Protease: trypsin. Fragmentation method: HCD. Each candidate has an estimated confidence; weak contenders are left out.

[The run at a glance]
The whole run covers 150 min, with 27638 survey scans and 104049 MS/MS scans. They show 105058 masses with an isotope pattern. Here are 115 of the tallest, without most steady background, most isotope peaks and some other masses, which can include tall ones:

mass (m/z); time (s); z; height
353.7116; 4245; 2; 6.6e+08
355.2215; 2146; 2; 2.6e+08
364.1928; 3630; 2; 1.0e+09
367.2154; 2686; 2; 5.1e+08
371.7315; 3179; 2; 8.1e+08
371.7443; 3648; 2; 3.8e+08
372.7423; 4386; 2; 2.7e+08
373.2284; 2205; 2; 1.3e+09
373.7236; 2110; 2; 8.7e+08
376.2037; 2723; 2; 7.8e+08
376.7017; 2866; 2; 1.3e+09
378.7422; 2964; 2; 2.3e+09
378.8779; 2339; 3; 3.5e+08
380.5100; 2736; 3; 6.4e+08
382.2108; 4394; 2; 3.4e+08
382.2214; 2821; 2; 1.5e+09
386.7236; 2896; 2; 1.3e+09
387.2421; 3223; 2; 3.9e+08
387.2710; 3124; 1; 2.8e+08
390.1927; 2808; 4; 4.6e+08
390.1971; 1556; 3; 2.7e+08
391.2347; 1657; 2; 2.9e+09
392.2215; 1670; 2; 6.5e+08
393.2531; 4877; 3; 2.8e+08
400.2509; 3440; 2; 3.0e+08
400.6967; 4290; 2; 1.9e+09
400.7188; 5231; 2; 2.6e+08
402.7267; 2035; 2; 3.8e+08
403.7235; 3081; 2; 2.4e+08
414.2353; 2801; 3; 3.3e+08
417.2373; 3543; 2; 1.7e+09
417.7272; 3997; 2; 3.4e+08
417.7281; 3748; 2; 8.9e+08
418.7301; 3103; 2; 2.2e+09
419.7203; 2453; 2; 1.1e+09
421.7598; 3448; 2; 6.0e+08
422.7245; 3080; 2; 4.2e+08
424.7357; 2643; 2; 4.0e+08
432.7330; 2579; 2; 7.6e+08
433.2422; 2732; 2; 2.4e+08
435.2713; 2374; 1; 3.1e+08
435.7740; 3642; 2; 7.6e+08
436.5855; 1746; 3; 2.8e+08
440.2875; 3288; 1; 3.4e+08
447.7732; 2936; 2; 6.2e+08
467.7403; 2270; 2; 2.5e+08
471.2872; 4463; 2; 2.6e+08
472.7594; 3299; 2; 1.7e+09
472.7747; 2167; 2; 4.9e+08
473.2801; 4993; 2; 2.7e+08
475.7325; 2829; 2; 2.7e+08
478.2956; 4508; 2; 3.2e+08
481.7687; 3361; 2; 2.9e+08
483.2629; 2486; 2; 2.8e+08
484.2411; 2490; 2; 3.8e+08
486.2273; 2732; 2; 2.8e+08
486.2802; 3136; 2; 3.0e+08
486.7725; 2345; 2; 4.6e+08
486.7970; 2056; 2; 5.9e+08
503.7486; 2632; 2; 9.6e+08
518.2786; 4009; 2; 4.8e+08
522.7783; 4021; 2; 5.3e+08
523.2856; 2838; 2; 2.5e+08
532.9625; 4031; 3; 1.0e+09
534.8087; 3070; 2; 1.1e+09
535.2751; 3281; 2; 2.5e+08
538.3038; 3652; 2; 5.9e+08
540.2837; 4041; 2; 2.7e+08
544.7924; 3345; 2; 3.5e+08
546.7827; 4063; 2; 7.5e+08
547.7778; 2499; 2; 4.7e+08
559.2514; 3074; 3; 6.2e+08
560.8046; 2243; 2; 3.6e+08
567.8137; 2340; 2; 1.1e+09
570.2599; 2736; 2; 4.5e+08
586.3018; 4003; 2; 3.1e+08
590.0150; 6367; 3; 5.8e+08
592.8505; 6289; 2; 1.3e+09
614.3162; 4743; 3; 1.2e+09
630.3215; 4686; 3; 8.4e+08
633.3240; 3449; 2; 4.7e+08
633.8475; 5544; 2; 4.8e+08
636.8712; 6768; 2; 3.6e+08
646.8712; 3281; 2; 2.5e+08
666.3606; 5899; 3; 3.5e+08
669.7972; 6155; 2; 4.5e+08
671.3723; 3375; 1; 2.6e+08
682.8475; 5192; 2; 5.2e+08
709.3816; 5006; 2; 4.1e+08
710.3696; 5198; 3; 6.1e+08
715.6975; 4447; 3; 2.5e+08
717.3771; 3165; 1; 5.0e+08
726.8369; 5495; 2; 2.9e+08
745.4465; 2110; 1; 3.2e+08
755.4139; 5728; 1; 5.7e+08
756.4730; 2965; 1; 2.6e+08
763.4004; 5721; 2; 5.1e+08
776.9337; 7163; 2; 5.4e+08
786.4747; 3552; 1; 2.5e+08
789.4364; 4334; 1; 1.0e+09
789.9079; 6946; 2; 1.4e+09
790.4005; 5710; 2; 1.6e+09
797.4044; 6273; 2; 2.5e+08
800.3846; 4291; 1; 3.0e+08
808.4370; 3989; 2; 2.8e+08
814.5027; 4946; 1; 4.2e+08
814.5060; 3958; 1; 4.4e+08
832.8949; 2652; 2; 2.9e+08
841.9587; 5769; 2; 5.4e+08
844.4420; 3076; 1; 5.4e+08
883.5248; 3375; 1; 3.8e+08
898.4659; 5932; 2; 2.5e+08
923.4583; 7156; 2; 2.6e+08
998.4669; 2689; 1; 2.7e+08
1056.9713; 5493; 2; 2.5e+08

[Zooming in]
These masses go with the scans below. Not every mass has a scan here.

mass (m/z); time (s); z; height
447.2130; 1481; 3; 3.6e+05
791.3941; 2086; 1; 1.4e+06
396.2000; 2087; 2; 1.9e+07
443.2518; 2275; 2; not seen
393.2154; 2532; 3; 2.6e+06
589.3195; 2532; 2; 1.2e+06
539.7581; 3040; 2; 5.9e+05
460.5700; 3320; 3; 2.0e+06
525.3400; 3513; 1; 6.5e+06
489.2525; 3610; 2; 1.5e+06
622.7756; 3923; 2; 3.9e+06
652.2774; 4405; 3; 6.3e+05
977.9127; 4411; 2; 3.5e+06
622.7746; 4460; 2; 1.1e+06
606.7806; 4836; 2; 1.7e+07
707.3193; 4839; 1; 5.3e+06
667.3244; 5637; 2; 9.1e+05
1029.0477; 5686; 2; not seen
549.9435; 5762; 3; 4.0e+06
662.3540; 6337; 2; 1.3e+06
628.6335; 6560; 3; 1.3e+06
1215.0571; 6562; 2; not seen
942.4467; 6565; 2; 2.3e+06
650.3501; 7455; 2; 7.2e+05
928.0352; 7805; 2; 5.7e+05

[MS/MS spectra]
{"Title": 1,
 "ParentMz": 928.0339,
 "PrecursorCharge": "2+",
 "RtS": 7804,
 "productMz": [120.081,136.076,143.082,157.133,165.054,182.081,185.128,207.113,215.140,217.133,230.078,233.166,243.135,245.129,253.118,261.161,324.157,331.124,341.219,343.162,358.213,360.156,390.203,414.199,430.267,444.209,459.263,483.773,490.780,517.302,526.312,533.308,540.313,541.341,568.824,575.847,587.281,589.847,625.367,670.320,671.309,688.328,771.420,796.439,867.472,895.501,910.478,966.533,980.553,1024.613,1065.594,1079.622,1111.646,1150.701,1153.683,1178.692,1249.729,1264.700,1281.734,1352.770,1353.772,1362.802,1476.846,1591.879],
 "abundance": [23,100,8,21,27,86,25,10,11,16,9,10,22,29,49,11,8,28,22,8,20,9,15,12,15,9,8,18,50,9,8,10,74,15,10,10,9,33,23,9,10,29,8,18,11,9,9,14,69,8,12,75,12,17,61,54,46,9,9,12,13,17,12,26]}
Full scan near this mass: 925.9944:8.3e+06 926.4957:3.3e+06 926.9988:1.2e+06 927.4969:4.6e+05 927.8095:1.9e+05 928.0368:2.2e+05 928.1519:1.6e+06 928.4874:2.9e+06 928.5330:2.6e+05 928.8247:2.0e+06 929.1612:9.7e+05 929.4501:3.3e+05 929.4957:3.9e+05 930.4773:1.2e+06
Top hit: ELFLAQPALLELSPSVK (prob. 0.90)
Peak assignments: 120.081 Imm-F; 215.140 a2; 243.135 b2; 390.203 b3; 430.267 y4; 517.302 y5; 966.533 b9-NH3; 1079.622 b10-NH3; 1153.683 y11; 1264.700 y12-NH3; 1281.734 y12; 1352.770 y13; 1353.772 y13 isotope; 1591.879 b15-H2O

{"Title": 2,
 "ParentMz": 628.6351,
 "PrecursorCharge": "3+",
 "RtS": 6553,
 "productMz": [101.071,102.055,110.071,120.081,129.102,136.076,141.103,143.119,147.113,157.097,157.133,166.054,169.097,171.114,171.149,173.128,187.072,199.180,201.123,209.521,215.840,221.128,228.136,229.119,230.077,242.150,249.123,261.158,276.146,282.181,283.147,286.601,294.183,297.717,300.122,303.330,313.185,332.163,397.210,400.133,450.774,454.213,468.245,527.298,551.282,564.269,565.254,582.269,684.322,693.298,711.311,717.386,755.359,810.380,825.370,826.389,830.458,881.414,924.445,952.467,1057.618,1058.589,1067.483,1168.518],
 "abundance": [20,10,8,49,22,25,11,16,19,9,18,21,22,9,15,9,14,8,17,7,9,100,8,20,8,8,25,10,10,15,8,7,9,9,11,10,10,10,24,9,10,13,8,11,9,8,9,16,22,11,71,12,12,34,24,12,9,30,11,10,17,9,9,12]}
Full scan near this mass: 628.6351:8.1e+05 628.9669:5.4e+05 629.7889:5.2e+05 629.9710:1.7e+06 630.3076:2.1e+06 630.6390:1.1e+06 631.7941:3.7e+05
Top hit: TFPALDATDAAVEQC(+57.02)FK (prob. 0.99)
Peak assignments: 101.071 Imm-Q; 102.055 Imm-E; 120.081 Imm-F; 129.102 y1-H2O; 141.103 int PA-CO; 143.119 int AV-CO; 147.113 y1; 169.097 int PA; 171.114 int AV; 187.072 int DA; 201.123 int LD-CO; 221.128 a2; 229.119 int LD; 242.150 int AAV; 249.123 b2; 282.181 int PAL; 294.183 y2; 397.210 int PALD; 454.213 y3; 468.245 int PALDA; 582.269 y4; 693.298 y5-H2O; 711.311 y5; 810.380 y6; 881.414 y7; 952.467 y8; 1067.483 y9; 1168.518 y10

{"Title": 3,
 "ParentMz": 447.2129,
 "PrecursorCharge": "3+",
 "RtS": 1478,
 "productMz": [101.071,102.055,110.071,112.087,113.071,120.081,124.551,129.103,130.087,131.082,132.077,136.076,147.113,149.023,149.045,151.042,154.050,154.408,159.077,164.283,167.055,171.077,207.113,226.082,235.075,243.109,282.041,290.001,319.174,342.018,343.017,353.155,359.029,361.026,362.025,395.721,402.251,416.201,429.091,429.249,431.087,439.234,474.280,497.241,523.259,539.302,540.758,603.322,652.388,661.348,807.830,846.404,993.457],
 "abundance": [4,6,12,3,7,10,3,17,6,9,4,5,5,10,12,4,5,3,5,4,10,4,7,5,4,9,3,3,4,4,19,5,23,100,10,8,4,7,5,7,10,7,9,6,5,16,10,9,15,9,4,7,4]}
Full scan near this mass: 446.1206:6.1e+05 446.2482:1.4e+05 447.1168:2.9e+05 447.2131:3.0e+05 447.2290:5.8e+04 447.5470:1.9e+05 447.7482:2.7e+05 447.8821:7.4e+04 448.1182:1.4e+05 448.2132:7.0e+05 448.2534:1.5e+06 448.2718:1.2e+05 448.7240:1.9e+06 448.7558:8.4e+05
Top hit: GTTSFNEEGNRK (prob. 0.99)
Peak assignments: 102.055 Imm-E; 112.087 Imm-R-NH3; 120.081 Imm-F; 129.103 y1-H2O; 130.087 y1-NH3; 131.082 a2; 147.113 y1; 159.077 b2; 474.280 y4; 497.241 y8++; 540.758 y9++; 603.322 y5; 846.404 y7

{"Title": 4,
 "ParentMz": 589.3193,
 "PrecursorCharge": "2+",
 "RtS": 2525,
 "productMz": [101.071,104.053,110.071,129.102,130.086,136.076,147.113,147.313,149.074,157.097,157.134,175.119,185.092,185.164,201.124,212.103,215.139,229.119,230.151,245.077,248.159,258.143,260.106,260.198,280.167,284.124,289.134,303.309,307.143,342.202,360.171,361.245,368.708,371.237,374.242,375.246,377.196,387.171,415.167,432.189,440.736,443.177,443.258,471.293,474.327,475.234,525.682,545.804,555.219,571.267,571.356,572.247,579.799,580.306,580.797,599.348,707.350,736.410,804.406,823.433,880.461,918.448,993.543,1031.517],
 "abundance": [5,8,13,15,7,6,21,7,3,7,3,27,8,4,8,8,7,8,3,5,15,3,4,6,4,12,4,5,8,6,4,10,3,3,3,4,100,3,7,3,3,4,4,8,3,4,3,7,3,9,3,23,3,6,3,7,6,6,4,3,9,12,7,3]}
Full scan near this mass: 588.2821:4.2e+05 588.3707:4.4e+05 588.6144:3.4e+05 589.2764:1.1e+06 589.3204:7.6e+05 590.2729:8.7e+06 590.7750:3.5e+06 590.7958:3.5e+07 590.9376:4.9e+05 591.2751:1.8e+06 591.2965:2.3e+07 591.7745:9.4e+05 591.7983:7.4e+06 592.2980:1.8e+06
Top hit: SPLGSHGAPNLK (prob. 0.99)
Peak assignments: 110.071 Imm-H; 129.102 y1-H2O; 130.086 y1-NH3; 147.113 y1; 157.097 a2; 185.092 b2; 258.143 int LGS; 260.198 y2; 280.167 b3-H2O; 368.708 y7++; 374.242 y3; 440.736 y9++; 471.293 y4; 545.804 y11++; 580.306 precursor-H2O++; 580.797 precursor-NH3++; 599.348 y6; 707.350 b8; 736.410 y7; 804.406 b9; 823.433 y8; 880.461 y9; 918.448 b10; 993.543 y10; 1031.517 b11

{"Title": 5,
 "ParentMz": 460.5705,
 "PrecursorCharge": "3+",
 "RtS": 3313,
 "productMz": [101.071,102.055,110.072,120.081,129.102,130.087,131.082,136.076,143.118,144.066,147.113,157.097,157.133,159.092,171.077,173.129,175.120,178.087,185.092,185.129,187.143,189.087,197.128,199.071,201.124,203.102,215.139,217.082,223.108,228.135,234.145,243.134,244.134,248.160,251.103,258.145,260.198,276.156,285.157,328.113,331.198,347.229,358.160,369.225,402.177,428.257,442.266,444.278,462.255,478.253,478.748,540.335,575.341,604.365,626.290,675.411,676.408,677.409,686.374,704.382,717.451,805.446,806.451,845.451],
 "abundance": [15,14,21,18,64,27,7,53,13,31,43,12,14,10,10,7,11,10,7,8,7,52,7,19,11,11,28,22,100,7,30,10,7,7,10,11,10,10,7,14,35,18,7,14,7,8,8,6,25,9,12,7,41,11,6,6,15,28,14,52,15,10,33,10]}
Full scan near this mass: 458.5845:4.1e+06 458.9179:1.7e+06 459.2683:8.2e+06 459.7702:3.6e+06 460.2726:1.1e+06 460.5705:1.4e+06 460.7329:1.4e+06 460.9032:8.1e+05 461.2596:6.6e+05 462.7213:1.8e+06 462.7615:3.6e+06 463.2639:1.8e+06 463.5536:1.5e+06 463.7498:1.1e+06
Top hit: SYGVQYTHIPSK (prob. 0.99)
Peak assignments: 101.071 Imm-Q; 110.072 Imm-H; 129.102 y1-H2O; 130.087 y1-NH3; 136.076 Imm-Y; 147.113 y1; 157.097 y3-H2O++; 223.108 a2; 234.145 y2; 251.103 b2; 285.157 int GVQ; 331.198 y3; 402.177 int YTH; 444.278 y4; 478.253 y8-H2O++; 478.748 y8-NH3++; 845.451 y7

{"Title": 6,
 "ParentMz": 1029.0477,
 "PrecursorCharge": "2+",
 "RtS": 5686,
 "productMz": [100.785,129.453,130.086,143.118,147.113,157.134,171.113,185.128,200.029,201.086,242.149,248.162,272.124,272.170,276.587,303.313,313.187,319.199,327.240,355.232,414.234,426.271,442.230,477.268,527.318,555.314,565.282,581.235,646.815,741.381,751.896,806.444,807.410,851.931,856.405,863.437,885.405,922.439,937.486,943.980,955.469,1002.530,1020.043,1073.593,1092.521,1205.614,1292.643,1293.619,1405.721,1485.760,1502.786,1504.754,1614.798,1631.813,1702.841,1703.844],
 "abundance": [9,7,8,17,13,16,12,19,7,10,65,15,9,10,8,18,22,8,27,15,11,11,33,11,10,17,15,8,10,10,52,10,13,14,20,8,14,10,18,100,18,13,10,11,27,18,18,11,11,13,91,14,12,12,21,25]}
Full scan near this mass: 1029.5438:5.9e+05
Top hit: AIGIAEPLSLHVDTYGTATK (prob. 0.99)
Peak assignments: 130.086 y1-NH3; 143.118 int IG-CO; 147.113 y1; 157.134 a2; 171.113 int IG; 185.128 b2; 201.086 int AE; 242.149 b3; 248.162 y2; 319.199 y3; 327.240 a4; 355.232 b4; 426.271 b5; 477.268 y5; 527.318 a6; 555.314 b6; 741.381 y7; 751.896 y14++; 807.410 y15-H2O++; 851.931 y16++; 856.405 y8; 955.469 y9; 1020.043 precursor-H2O++; 1092.521 y10; 1205.614 y11; 1292.643 y12; 1405.721 y13; 1485.760 y14-NH3; 1502.786 y14; 1614.798 y15-NH3; 1631.813 y15; 1702.841 y16; 1703.844 y16 isotope

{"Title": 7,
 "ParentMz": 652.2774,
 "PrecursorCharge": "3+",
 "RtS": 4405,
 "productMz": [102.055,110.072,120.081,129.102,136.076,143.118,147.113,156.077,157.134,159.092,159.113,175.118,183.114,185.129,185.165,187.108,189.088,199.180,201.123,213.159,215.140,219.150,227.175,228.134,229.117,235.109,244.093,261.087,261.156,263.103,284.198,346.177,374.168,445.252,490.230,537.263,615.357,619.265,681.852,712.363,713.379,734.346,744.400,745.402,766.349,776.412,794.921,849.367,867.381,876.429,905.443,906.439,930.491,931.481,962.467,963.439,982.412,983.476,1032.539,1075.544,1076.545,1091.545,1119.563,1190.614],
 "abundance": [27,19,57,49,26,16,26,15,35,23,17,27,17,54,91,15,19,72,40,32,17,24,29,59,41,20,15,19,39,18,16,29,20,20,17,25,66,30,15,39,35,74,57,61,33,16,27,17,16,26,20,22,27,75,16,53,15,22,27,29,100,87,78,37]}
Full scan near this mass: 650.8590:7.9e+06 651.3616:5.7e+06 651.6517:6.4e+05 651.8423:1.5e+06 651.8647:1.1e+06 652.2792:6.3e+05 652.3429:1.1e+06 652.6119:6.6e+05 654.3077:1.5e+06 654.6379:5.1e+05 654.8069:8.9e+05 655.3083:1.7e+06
Top hit: EQNEETELDTFEDNNK (prob. 0.90)
Peak assignments: 102.055 a1; 120.081 Imm-F; 129.102 y1-H2O; 147.113 y1; 261.156 y2; 490.230 y4; 619.265 y5; 766.349 y6; 849.367 y14++; 867.381 y7; 982.412 y8

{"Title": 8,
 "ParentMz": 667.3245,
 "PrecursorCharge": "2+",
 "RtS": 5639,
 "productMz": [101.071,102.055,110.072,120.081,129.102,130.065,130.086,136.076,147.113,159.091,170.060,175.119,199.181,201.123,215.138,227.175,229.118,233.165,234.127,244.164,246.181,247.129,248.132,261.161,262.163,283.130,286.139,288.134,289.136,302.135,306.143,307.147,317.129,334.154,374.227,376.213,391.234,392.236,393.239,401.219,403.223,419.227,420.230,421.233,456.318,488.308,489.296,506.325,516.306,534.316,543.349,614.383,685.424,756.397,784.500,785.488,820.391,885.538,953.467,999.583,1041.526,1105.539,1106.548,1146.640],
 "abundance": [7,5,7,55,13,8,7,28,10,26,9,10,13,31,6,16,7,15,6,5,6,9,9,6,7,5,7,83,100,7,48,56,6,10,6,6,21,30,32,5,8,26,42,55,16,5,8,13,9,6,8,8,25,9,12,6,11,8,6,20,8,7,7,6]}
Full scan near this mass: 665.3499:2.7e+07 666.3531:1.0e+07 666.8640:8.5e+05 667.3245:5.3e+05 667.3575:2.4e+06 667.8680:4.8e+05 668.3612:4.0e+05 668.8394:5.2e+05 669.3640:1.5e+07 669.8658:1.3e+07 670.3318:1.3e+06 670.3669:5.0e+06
Top hit: DIGDLGEIAM(+15.99)GAR (prob. 0.90)
Peak assignments: 102.055 Imm-E; 175.119 y1; 201.123 a2; 229.118 b2; 286.139 b3; 756.397 y8-CH4SO; 820.391 y8; 1041.526 y11-CH4SO; 1105.539 y11; 1106.548 y11 isotope

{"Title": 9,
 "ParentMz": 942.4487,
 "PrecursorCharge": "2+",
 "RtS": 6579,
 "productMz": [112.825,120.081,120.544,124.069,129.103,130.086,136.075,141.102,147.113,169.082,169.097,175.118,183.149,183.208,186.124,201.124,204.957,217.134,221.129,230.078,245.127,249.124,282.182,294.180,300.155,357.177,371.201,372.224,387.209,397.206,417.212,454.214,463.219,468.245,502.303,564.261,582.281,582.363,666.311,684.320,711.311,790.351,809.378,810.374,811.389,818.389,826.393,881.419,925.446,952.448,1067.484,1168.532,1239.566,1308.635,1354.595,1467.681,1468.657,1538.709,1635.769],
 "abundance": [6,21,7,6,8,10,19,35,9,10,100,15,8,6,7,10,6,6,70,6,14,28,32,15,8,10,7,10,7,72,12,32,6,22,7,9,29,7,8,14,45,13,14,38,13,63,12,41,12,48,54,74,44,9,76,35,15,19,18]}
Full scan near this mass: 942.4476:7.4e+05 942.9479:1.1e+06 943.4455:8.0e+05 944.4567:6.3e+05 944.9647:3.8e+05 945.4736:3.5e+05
Same neutral mass as scan 2, in a different charge state and at about the same time. Recurring here: that scan's y2, y3, y5, y6, y7, y8, y9 and y10.
Top hit: TFPALDATDAAVEQC(+57.02)FK (prob. 0.99)
Peak assignments: 120.081 Imm-F; 129.103 y1-H2O; 130.086 y1-NH3; 141.102 int PA-CO; 147.113 y1; 169.097 int PA; 217.134 int FP-CO; 221.129 a2; 245.127 int FP; 249.124 b2; 282.182 int PAL; 294.180 y2; 300.155 int ALD; 357.177 int VEQ; 397.206 int PALD; 417.212 b4; 454.214 y3; 468.245 int PALDA; 564.261 y4-H2O; 711.311 y5; 809.378 y15-H2O++; 810.374 y6; 818.389 y15++; 881.419 y7; 952.448 y8; 1067.484 y9; 1168.532 y10; 1239.566 y11; 1354.595 y12; 1467.681 y13; 1538.709 y14; 1635.769 y15

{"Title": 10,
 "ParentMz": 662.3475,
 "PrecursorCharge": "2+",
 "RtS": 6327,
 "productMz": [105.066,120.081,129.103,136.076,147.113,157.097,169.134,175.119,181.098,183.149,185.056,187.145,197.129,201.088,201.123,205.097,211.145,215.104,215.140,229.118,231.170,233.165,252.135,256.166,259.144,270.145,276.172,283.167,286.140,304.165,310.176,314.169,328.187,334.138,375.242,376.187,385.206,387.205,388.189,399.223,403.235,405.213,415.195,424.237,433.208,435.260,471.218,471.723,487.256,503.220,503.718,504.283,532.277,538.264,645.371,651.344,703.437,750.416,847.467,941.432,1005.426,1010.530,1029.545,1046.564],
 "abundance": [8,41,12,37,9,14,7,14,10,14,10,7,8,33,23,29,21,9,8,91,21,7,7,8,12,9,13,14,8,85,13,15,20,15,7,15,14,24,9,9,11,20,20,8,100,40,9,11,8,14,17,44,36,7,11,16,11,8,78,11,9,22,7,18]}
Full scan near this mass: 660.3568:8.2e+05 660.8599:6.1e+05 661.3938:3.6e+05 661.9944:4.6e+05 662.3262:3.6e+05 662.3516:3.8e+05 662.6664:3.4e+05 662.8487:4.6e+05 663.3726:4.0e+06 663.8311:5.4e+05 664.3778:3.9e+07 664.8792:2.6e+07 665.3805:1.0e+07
Top hit: EAIYPVLSEFR (prob. 0.99)
Peak assignments: 120.081 Imm-F; 136.076 Imm-Y; 175.119 y1; 201.088 b2; 314.169 b3; 424.237 y7++; 538.264 y4; 651.344 y5; 750.416 y6; 847.467 y7; 1010.530 y8

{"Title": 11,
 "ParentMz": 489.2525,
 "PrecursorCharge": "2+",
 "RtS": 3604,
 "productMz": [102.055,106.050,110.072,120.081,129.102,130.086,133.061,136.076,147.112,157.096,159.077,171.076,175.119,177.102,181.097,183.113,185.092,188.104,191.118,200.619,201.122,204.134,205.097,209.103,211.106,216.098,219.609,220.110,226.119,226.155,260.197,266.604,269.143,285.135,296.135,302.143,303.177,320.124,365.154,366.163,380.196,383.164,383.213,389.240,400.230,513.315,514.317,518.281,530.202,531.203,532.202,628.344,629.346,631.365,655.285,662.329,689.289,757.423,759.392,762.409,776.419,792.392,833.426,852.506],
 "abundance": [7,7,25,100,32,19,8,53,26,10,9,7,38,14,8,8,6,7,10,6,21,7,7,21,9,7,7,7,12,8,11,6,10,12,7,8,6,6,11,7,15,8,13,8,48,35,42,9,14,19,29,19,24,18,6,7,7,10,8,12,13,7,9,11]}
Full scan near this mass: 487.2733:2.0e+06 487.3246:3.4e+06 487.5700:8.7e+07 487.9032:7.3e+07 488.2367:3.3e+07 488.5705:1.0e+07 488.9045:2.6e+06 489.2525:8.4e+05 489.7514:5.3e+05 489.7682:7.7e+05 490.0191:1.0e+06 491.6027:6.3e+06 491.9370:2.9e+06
Top hit: NTMIELEK (prob. 0.90)
Peak assignments: 102.055 Imm-E; 129.102 y1-H2O; 130.086 y1-NH3; 147.112 y1; 188.104 a2; 216.098 b2; 389.240 y3; 518.281 y4; 631.365 y5; 762.409 y6

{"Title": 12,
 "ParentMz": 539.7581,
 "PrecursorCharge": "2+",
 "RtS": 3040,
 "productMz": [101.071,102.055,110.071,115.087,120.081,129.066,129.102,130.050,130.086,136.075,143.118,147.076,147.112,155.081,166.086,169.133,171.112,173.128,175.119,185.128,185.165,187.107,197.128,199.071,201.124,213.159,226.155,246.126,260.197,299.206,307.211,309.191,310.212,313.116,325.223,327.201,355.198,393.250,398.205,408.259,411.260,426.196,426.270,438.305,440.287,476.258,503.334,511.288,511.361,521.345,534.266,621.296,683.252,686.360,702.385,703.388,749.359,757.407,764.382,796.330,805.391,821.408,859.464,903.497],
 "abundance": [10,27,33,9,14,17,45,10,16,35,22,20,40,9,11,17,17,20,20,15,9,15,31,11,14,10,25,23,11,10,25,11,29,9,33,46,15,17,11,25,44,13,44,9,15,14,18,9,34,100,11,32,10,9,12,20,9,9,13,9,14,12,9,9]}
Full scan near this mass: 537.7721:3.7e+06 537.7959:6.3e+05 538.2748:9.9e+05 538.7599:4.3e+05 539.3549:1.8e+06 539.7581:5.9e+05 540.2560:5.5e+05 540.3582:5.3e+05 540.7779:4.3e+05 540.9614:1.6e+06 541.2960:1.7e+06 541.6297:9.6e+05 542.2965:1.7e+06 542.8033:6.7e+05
Top hit: EQGEM(+15.99)DIIK (prob. 0.90)
Peak assignments: 101.071 Imm-Q; 102.055 a1; 129.102 y1-H2O; 130.086 y1-NH3; 147.112 y1; 260.197 y2; 757.407 y7-CH4SO; 764.382 y6; 821.408 y7

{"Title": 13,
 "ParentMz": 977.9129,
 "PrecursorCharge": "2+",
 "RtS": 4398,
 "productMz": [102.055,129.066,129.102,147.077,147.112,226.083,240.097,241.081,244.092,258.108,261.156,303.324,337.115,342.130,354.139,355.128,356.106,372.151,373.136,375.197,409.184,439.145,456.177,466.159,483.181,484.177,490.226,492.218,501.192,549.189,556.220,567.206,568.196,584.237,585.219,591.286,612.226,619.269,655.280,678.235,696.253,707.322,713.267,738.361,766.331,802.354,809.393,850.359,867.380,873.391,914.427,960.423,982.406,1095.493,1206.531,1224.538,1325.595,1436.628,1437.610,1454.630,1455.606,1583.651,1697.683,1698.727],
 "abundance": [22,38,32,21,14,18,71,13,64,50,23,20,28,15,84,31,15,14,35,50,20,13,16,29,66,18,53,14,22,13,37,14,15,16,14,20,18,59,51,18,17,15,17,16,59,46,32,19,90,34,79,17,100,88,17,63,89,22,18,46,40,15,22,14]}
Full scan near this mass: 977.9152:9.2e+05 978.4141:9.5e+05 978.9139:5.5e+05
The same neutral mass as scan 7, in a different charge state and at about the same time. The peaks in common include scan 7's y1, y2, y4, y5, y6, y7 and y8.
Top hit: EQNEETELDTFEDNNK (prob. 0.99)
Peak assignments: 102.055 a1; 129.102 y1-H2O; 147.112 y1; 226.083 int NE-H2O; 240.097 b2-H2O; 241.081 b2-NH3; 244.092 int NE; 258.108 b2; 261.156 y2; 354.139 b3-H2O; 355.128 b3-NH3; 372.151 b3; 373.136 int NEE; 375.197 y3; 483.181 b4-H2O; 490.226 y4; 501.192 b4; 612.226 b5-H2O; 619.269 y5; 713.267 b6-H2O; 766.331 y6; 850.359 y7-NH3; 867.380 y7; 982.406 y8; 1095.493 y9; 1206.531 y10-H2O; 1224.538 y10; 1325.595 y11; 1436.628 y12-H2O; 1437.610 y12-NH3; 1454.630 y12; 1583.651 y13

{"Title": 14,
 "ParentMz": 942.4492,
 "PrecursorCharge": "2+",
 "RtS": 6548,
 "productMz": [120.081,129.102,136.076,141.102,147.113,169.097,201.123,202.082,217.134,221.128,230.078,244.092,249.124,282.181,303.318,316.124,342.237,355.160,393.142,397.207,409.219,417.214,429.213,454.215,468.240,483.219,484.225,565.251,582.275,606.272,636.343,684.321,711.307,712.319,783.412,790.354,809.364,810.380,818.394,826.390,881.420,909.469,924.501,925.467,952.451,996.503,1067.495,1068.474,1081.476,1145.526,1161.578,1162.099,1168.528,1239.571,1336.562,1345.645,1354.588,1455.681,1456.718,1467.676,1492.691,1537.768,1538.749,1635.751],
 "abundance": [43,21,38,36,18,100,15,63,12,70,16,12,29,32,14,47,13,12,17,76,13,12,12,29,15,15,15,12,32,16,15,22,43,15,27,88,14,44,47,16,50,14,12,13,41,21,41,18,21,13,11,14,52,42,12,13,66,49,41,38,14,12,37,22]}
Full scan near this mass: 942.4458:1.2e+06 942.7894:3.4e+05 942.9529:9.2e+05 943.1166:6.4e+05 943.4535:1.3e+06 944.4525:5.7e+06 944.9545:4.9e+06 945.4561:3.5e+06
The same neutral mass as scan 2, in a different charge state and at about the same time. Recurring here: scan 2's y3, y4, y5, y6, y7, y8, y9 and y10.
Top hit: TFPALDATDAAVEQC(+57.02)FK (prob. 0.99)
Peak assignments: 120.081 Imm-F; 129.102 y1-H2O; 141.102 int PA-CO; 147.113 y1; 169.097 int PA; 221.128 a2; 249.124 b2; 282.181 int PAL; 397.207 int PALD; 417.214 b4; 454.215 y3; 565.251 y4-NH3; 582.275 y4; 711.307 y5; 810.380 y6; 818.394 y15++; 881.420 y7; 952.451 y8; 1067.495 y9; 1168.528 y10; 1239.571 y11; 1336.562 y12-H2O; 1354.588 y12; 1467.676 y13; 1635.751 y15

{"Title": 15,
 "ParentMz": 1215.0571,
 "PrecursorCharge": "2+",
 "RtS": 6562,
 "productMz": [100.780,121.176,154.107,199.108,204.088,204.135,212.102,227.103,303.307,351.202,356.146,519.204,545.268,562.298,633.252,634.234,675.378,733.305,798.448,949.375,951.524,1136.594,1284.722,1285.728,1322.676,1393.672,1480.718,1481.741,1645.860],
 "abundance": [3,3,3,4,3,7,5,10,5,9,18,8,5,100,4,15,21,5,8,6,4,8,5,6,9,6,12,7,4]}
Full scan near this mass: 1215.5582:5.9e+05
Top hit: SEPEEYDVSAGEGGAYIIPNFGK (prob. 0.90)
Peak assignments: 199.108 int EP-CO; 204.135 y2; 212.102 int PN; 227.103 int EP; 351.202 y3; 356.146 int EPE; 519.204 int PEEY; 545.268 y5-NH3; 562.298 y5; 634.234 int PEEYD; 675.378 y6; 733.305 int PEEYDV; 949.375 b8; 951.524 y8; 1136.594 y11; 1322.676 y13; 1480.718 y15

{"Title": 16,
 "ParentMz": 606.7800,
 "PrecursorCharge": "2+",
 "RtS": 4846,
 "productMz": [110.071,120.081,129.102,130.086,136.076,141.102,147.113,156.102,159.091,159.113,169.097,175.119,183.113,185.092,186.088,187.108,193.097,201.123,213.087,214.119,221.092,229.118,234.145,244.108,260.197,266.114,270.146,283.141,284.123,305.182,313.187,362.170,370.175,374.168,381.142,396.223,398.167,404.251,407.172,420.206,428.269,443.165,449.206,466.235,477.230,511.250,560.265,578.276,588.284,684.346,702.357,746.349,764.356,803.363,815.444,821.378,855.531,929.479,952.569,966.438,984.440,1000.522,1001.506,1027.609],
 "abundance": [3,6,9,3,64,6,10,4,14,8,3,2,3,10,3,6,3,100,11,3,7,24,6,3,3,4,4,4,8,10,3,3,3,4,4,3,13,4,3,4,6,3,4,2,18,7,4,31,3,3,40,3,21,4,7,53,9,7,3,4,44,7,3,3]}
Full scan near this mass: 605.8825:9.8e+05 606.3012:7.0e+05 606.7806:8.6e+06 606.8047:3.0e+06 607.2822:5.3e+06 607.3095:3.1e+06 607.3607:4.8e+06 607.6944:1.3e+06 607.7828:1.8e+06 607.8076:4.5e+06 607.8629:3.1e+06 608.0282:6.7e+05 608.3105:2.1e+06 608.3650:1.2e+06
Top hit: DIYGWTGDASK (prob. 0.99)
Peak assignments: 129.102 y1-H2O; 130.086 y1-NH3; 136.076 Imm-Y; 147.113 y1; 159.091 Imm-W; 193.097 int YG-CO; 201.123 a2; 221.092 int YG; 229.118 b2; 234.145 y2; 244.108 int GW; 305.182 y3; 374.168 b3-H2O; 407.172 int YGW; 420.206 y4; 449.206 b4; 477.230 y5; 560.265 y6-H2O; 578.276 y6; 746.349 y7-H2O; 764.356 y7; 803.363 y8-H2O; 821.378 y8; 966.438 y9-H2O; 984.440 y9

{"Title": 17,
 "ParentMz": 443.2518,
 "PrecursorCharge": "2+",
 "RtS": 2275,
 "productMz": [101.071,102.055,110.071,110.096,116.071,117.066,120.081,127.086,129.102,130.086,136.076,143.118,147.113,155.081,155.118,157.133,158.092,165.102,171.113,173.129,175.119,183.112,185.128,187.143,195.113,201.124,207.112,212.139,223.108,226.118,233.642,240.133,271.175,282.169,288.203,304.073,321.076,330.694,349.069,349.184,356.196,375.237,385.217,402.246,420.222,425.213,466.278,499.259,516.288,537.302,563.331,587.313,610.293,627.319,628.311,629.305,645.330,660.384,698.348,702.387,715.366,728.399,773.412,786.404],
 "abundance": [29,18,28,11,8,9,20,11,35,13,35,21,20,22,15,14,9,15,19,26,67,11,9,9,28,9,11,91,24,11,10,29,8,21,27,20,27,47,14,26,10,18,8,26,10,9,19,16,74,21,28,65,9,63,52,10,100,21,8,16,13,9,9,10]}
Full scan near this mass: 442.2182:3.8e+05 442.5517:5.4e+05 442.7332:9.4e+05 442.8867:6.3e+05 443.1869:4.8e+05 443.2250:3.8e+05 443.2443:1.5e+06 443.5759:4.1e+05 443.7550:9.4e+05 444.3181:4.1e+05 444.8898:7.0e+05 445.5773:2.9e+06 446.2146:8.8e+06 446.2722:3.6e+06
Top hit: GPAPPPPPR (prob. 0.99)
Peak assignments: 127.086 a2; 155.081 b2; 158.092 y1-NH3; 175.119 y1; 226.118 b3; 233.642 y4++; 282.169 y5++; 330.694 y6++; 420.222 b5; 466.278 y4; 563.331 y5; 660.384 y6

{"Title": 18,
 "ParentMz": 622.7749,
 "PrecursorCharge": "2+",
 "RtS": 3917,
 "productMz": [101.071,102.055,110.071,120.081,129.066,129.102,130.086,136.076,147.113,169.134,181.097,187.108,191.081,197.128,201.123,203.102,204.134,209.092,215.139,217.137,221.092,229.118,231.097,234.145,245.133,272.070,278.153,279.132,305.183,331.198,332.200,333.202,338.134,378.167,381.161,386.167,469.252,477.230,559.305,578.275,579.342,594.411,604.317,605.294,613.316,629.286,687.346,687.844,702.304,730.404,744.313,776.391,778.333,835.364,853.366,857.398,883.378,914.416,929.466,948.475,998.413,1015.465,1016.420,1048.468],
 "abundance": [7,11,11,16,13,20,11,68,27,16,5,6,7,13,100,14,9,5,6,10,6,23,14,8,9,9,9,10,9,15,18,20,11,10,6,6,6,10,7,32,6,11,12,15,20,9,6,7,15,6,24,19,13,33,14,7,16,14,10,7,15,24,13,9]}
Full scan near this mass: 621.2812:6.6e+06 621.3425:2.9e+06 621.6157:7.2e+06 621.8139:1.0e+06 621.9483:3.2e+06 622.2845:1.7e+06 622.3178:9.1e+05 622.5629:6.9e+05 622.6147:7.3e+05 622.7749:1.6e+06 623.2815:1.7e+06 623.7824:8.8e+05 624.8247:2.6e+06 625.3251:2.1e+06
Against scan 16, the neutral mass is about 31.99 Da heavier. Shared peaks include that scan's b2, y1, y2, y3, y5 and y6. Shifted by that mass: that scan's y8 to 853.366, y9 to 1016.420.
Top hit: DIYGW(+31.99)TGDASK (prob. 0.90)
Peak assignments: 129.102 y1-H2O; 130.086 y1-NH3; 136.076 Imm-Y; 147.113 y1; 201.123 a2; 221.092 int YG; 229.118 b2; 234.145 y2; 305.183 y3; 477.230 y5; 578.275 y6; 778.333 y7-H2O; 835.364 y8-H2O; 853.366 y8; 998.413 y9-H2O; 1016.420 y9

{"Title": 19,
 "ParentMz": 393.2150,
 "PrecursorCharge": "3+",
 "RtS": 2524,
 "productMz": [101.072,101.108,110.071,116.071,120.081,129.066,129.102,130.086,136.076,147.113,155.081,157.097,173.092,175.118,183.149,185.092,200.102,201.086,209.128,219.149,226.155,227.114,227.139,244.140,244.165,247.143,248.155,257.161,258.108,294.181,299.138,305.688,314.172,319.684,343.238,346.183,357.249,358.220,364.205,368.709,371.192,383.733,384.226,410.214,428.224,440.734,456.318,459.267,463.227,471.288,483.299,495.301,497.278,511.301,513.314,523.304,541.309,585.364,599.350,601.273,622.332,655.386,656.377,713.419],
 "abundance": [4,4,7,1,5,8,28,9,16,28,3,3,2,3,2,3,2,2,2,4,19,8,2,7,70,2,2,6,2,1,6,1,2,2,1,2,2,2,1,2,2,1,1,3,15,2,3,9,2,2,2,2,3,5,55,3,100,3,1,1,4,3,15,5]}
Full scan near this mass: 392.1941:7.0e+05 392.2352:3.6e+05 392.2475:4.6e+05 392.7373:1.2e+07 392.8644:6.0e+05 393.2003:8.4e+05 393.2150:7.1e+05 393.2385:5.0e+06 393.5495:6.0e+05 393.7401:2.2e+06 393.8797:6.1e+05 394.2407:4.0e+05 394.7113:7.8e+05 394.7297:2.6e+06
Same neutral mass as scan 4, in a different charge state and at about the same time. Recurring here: scan 4's b2, y1, y4, y6, y7++ and y9++.
Top hit: SPLGSHGAPNLK (prob. 0.80) / anything else (prob. 0.20)
Peak assignments: 101.108 Imm-K; 110.071 Imm-H; 129.102 y1-H2O; 130.086 y1-NH3; 147.113 y1; 157.097 a2; 185.092 b2; 364.205 y11+++; 368.709 y7++; 440.734 y9++; 471.288 y4; 497.278 y10++; 599.350 y6

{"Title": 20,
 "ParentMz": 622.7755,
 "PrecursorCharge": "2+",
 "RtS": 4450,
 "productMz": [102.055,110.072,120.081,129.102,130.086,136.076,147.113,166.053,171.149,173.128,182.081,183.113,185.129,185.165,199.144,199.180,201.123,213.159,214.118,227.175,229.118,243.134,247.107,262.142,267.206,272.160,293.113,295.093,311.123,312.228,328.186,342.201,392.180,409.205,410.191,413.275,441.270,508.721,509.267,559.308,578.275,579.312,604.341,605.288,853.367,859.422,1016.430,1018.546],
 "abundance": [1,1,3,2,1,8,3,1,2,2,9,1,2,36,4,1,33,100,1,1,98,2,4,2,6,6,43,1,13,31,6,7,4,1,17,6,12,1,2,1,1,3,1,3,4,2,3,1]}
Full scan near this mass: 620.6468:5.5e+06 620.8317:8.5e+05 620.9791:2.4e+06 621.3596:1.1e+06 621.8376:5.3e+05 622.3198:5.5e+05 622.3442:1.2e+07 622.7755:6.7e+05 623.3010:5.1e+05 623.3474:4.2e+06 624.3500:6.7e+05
Top hit: DIYGW(+31.99)TGDASK (prob. 0.40) / anything else (prob. 0.60)
Peak assignments: 129.102 y1-H2O; 130.086 y1-NH3; 136.076 Imm-Y; 147.113 y1; 201.123 a2; 229.118 b2; 392.180 b3; 508.721 y9++; 578.275 y6; 853.367 y8; 1016.430 y9

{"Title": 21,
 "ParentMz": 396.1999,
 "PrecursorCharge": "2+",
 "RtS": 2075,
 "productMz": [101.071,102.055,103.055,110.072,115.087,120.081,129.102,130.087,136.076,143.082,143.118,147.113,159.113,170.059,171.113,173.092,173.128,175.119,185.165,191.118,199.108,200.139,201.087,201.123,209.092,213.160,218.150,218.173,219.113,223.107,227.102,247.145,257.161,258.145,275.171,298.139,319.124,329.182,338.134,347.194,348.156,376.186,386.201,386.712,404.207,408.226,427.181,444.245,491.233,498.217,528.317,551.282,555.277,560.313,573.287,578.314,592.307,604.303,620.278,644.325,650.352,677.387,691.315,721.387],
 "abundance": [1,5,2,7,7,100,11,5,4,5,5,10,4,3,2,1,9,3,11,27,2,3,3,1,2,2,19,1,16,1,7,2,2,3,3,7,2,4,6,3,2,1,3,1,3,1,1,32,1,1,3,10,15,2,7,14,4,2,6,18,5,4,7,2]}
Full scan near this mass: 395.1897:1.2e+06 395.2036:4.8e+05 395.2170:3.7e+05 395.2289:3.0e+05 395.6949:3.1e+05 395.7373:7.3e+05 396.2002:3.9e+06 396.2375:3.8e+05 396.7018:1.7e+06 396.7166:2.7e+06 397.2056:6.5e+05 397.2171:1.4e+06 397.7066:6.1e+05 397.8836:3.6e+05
Top hit: FAEPEAK (prob. 0.99)
Peak assignments: 102.055 Imm-E; 120.081 Imm-F; 129.102 y1-H2O; 130.087 y1-NH3; 147.113 y1; 173.092 int AE-CO; 191.118 a2; 199.108 int EP-CO; 200.139 y2-H2O; 201.087 int AE; 201.123 y2-NH3; 209.092 int EP-H2O; 218.150 y2; 219.113 b2; 227.102 int EP; 298.139 int AEP; 329.182 y3-H2O; 347.194 y3; 348.156 b3; 427.181 int AEPE; 444.245 y4; 555.277 y5-H2O; 573.287 y5; 644.325 y6

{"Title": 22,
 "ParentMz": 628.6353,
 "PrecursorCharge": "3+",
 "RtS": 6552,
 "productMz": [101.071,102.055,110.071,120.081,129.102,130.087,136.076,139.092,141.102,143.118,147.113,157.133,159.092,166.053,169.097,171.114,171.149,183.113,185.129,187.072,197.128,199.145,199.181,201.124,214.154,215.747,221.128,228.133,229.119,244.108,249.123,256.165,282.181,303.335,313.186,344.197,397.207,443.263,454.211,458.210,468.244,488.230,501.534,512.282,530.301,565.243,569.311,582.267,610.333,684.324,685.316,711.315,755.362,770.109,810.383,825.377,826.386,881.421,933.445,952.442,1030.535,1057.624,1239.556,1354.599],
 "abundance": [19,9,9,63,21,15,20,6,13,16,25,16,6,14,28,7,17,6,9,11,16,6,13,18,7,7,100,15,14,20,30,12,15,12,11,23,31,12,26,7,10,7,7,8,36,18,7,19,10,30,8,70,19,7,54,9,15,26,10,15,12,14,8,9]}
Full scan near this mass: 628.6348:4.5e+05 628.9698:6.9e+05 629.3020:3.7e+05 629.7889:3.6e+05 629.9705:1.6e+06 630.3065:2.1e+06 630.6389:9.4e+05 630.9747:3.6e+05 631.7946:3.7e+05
The same neutral mass as scan 14, in a different charge state and at about the same time. The peaks in common include that scan's y3, y4, y5, y6, y7, y8, y11 and y12.
Top hit: TFPALDATDAAVEQC(+57.02)FK (prob. 0.99)
Peak assignments: 101.071 Imm-Q; 102.055 Imm-E; 120.081 Imm-F; 129.102 y1-H2O; 130.087 y1-NH3; 141.102 int PA-CO; 143.118 int AV-CO; 147.113 y1; 157.133 int AL-CO; 169.097 int PA; 171.114 int AV; 185.129 int AL; 187.072 int DA; 201.124 int LD-CO; 221.128 a2; 229.119 int LD; 249.123 b2; 282.181 int PAL; 397.207 int PALD; 454.211 y3; 468.244 int PALDA; 512.282 b5-H2O; 530.301 b5; 565.243 y4-NH3; 582.267 y4; 711.315 y5; 810.383 y6; 881.421 y7; 952.442 y8; 1239.556 y11; 1354.599 y12

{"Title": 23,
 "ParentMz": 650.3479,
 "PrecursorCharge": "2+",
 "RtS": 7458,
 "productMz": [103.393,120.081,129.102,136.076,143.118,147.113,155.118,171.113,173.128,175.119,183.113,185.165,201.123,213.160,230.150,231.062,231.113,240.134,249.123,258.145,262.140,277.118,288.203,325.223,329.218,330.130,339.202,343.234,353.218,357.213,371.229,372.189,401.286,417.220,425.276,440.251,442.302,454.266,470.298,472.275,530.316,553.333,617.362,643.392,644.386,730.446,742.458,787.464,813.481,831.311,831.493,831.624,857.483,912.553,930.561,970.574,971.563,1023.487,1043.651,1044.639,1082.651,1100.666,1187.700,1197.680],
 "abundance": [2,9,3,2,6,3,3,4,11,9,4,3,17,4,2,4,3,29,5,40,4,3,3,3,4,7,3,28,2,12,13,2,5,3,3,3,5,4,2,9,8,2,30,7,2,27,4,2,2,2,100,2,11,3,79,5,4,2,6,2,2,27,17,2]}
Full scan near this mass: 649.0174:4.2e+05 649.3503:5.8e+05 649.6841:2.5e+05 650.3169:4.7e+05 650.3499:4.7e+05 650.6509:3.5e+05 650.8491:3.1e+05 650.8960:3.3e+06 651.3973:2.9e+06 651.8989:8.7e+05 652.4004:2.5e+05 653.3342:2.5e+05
Top hit: DDVLDVILNQR (prob. 0.90)
Peak assignments: 175.119 y1; 231.062 b2; 330.130 b3; 417.220 y3; 643.392 y5; 742.458 y6; 857.483 y7; 970.574 y8

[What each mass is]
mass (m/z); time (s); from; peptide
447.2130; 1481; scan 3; GTTSFNEEGNRK
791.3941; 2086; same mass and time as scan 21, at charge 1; FAEPEAK
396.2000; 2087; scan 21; FAEPEAK
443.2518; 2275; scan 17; GPAPPPPPR
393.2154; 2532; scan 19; SPLGSHGAPNLK (uncertain)
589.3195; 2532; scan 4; SPLGSHGAPNLK
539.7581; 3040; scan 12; EQGEM(+15.99)DIIK
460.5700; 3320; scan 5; SYGVQYTHIPSK
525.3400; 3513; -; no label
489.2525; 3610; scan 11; NTMIELEK
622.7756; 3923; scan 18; DIYGW(+31.99)TGDASK
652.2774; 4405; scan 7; EQNEETELDTFEDNNK
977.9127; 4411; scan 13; EQNEETELDTFEDNNK
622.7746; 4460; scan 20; DIYGW(+31.99)TGDASK (only a guess)
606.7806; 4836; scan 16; DIYGWTGDASK
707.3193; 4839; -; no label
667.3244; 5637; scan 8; DIGDLGEIAM(+15.99)GAR
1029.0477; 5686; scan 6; AIGIAEPLSLHVDTYGTATK
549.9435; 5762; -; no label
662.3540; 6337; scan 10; EAIYPVLSEFR
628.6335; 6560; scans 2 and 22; TFPALDATDAAVEQC(+57.02)FK
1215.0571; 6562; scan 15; SEPEEYDVSAGEGGAYIIPNFGK
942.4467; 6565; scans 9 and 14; TFPALDATDAAVEQC(+57.02)FK
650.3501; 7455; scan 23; DDVLDVILNQR
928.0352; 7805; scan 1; ELFLAQPALLELSPSVK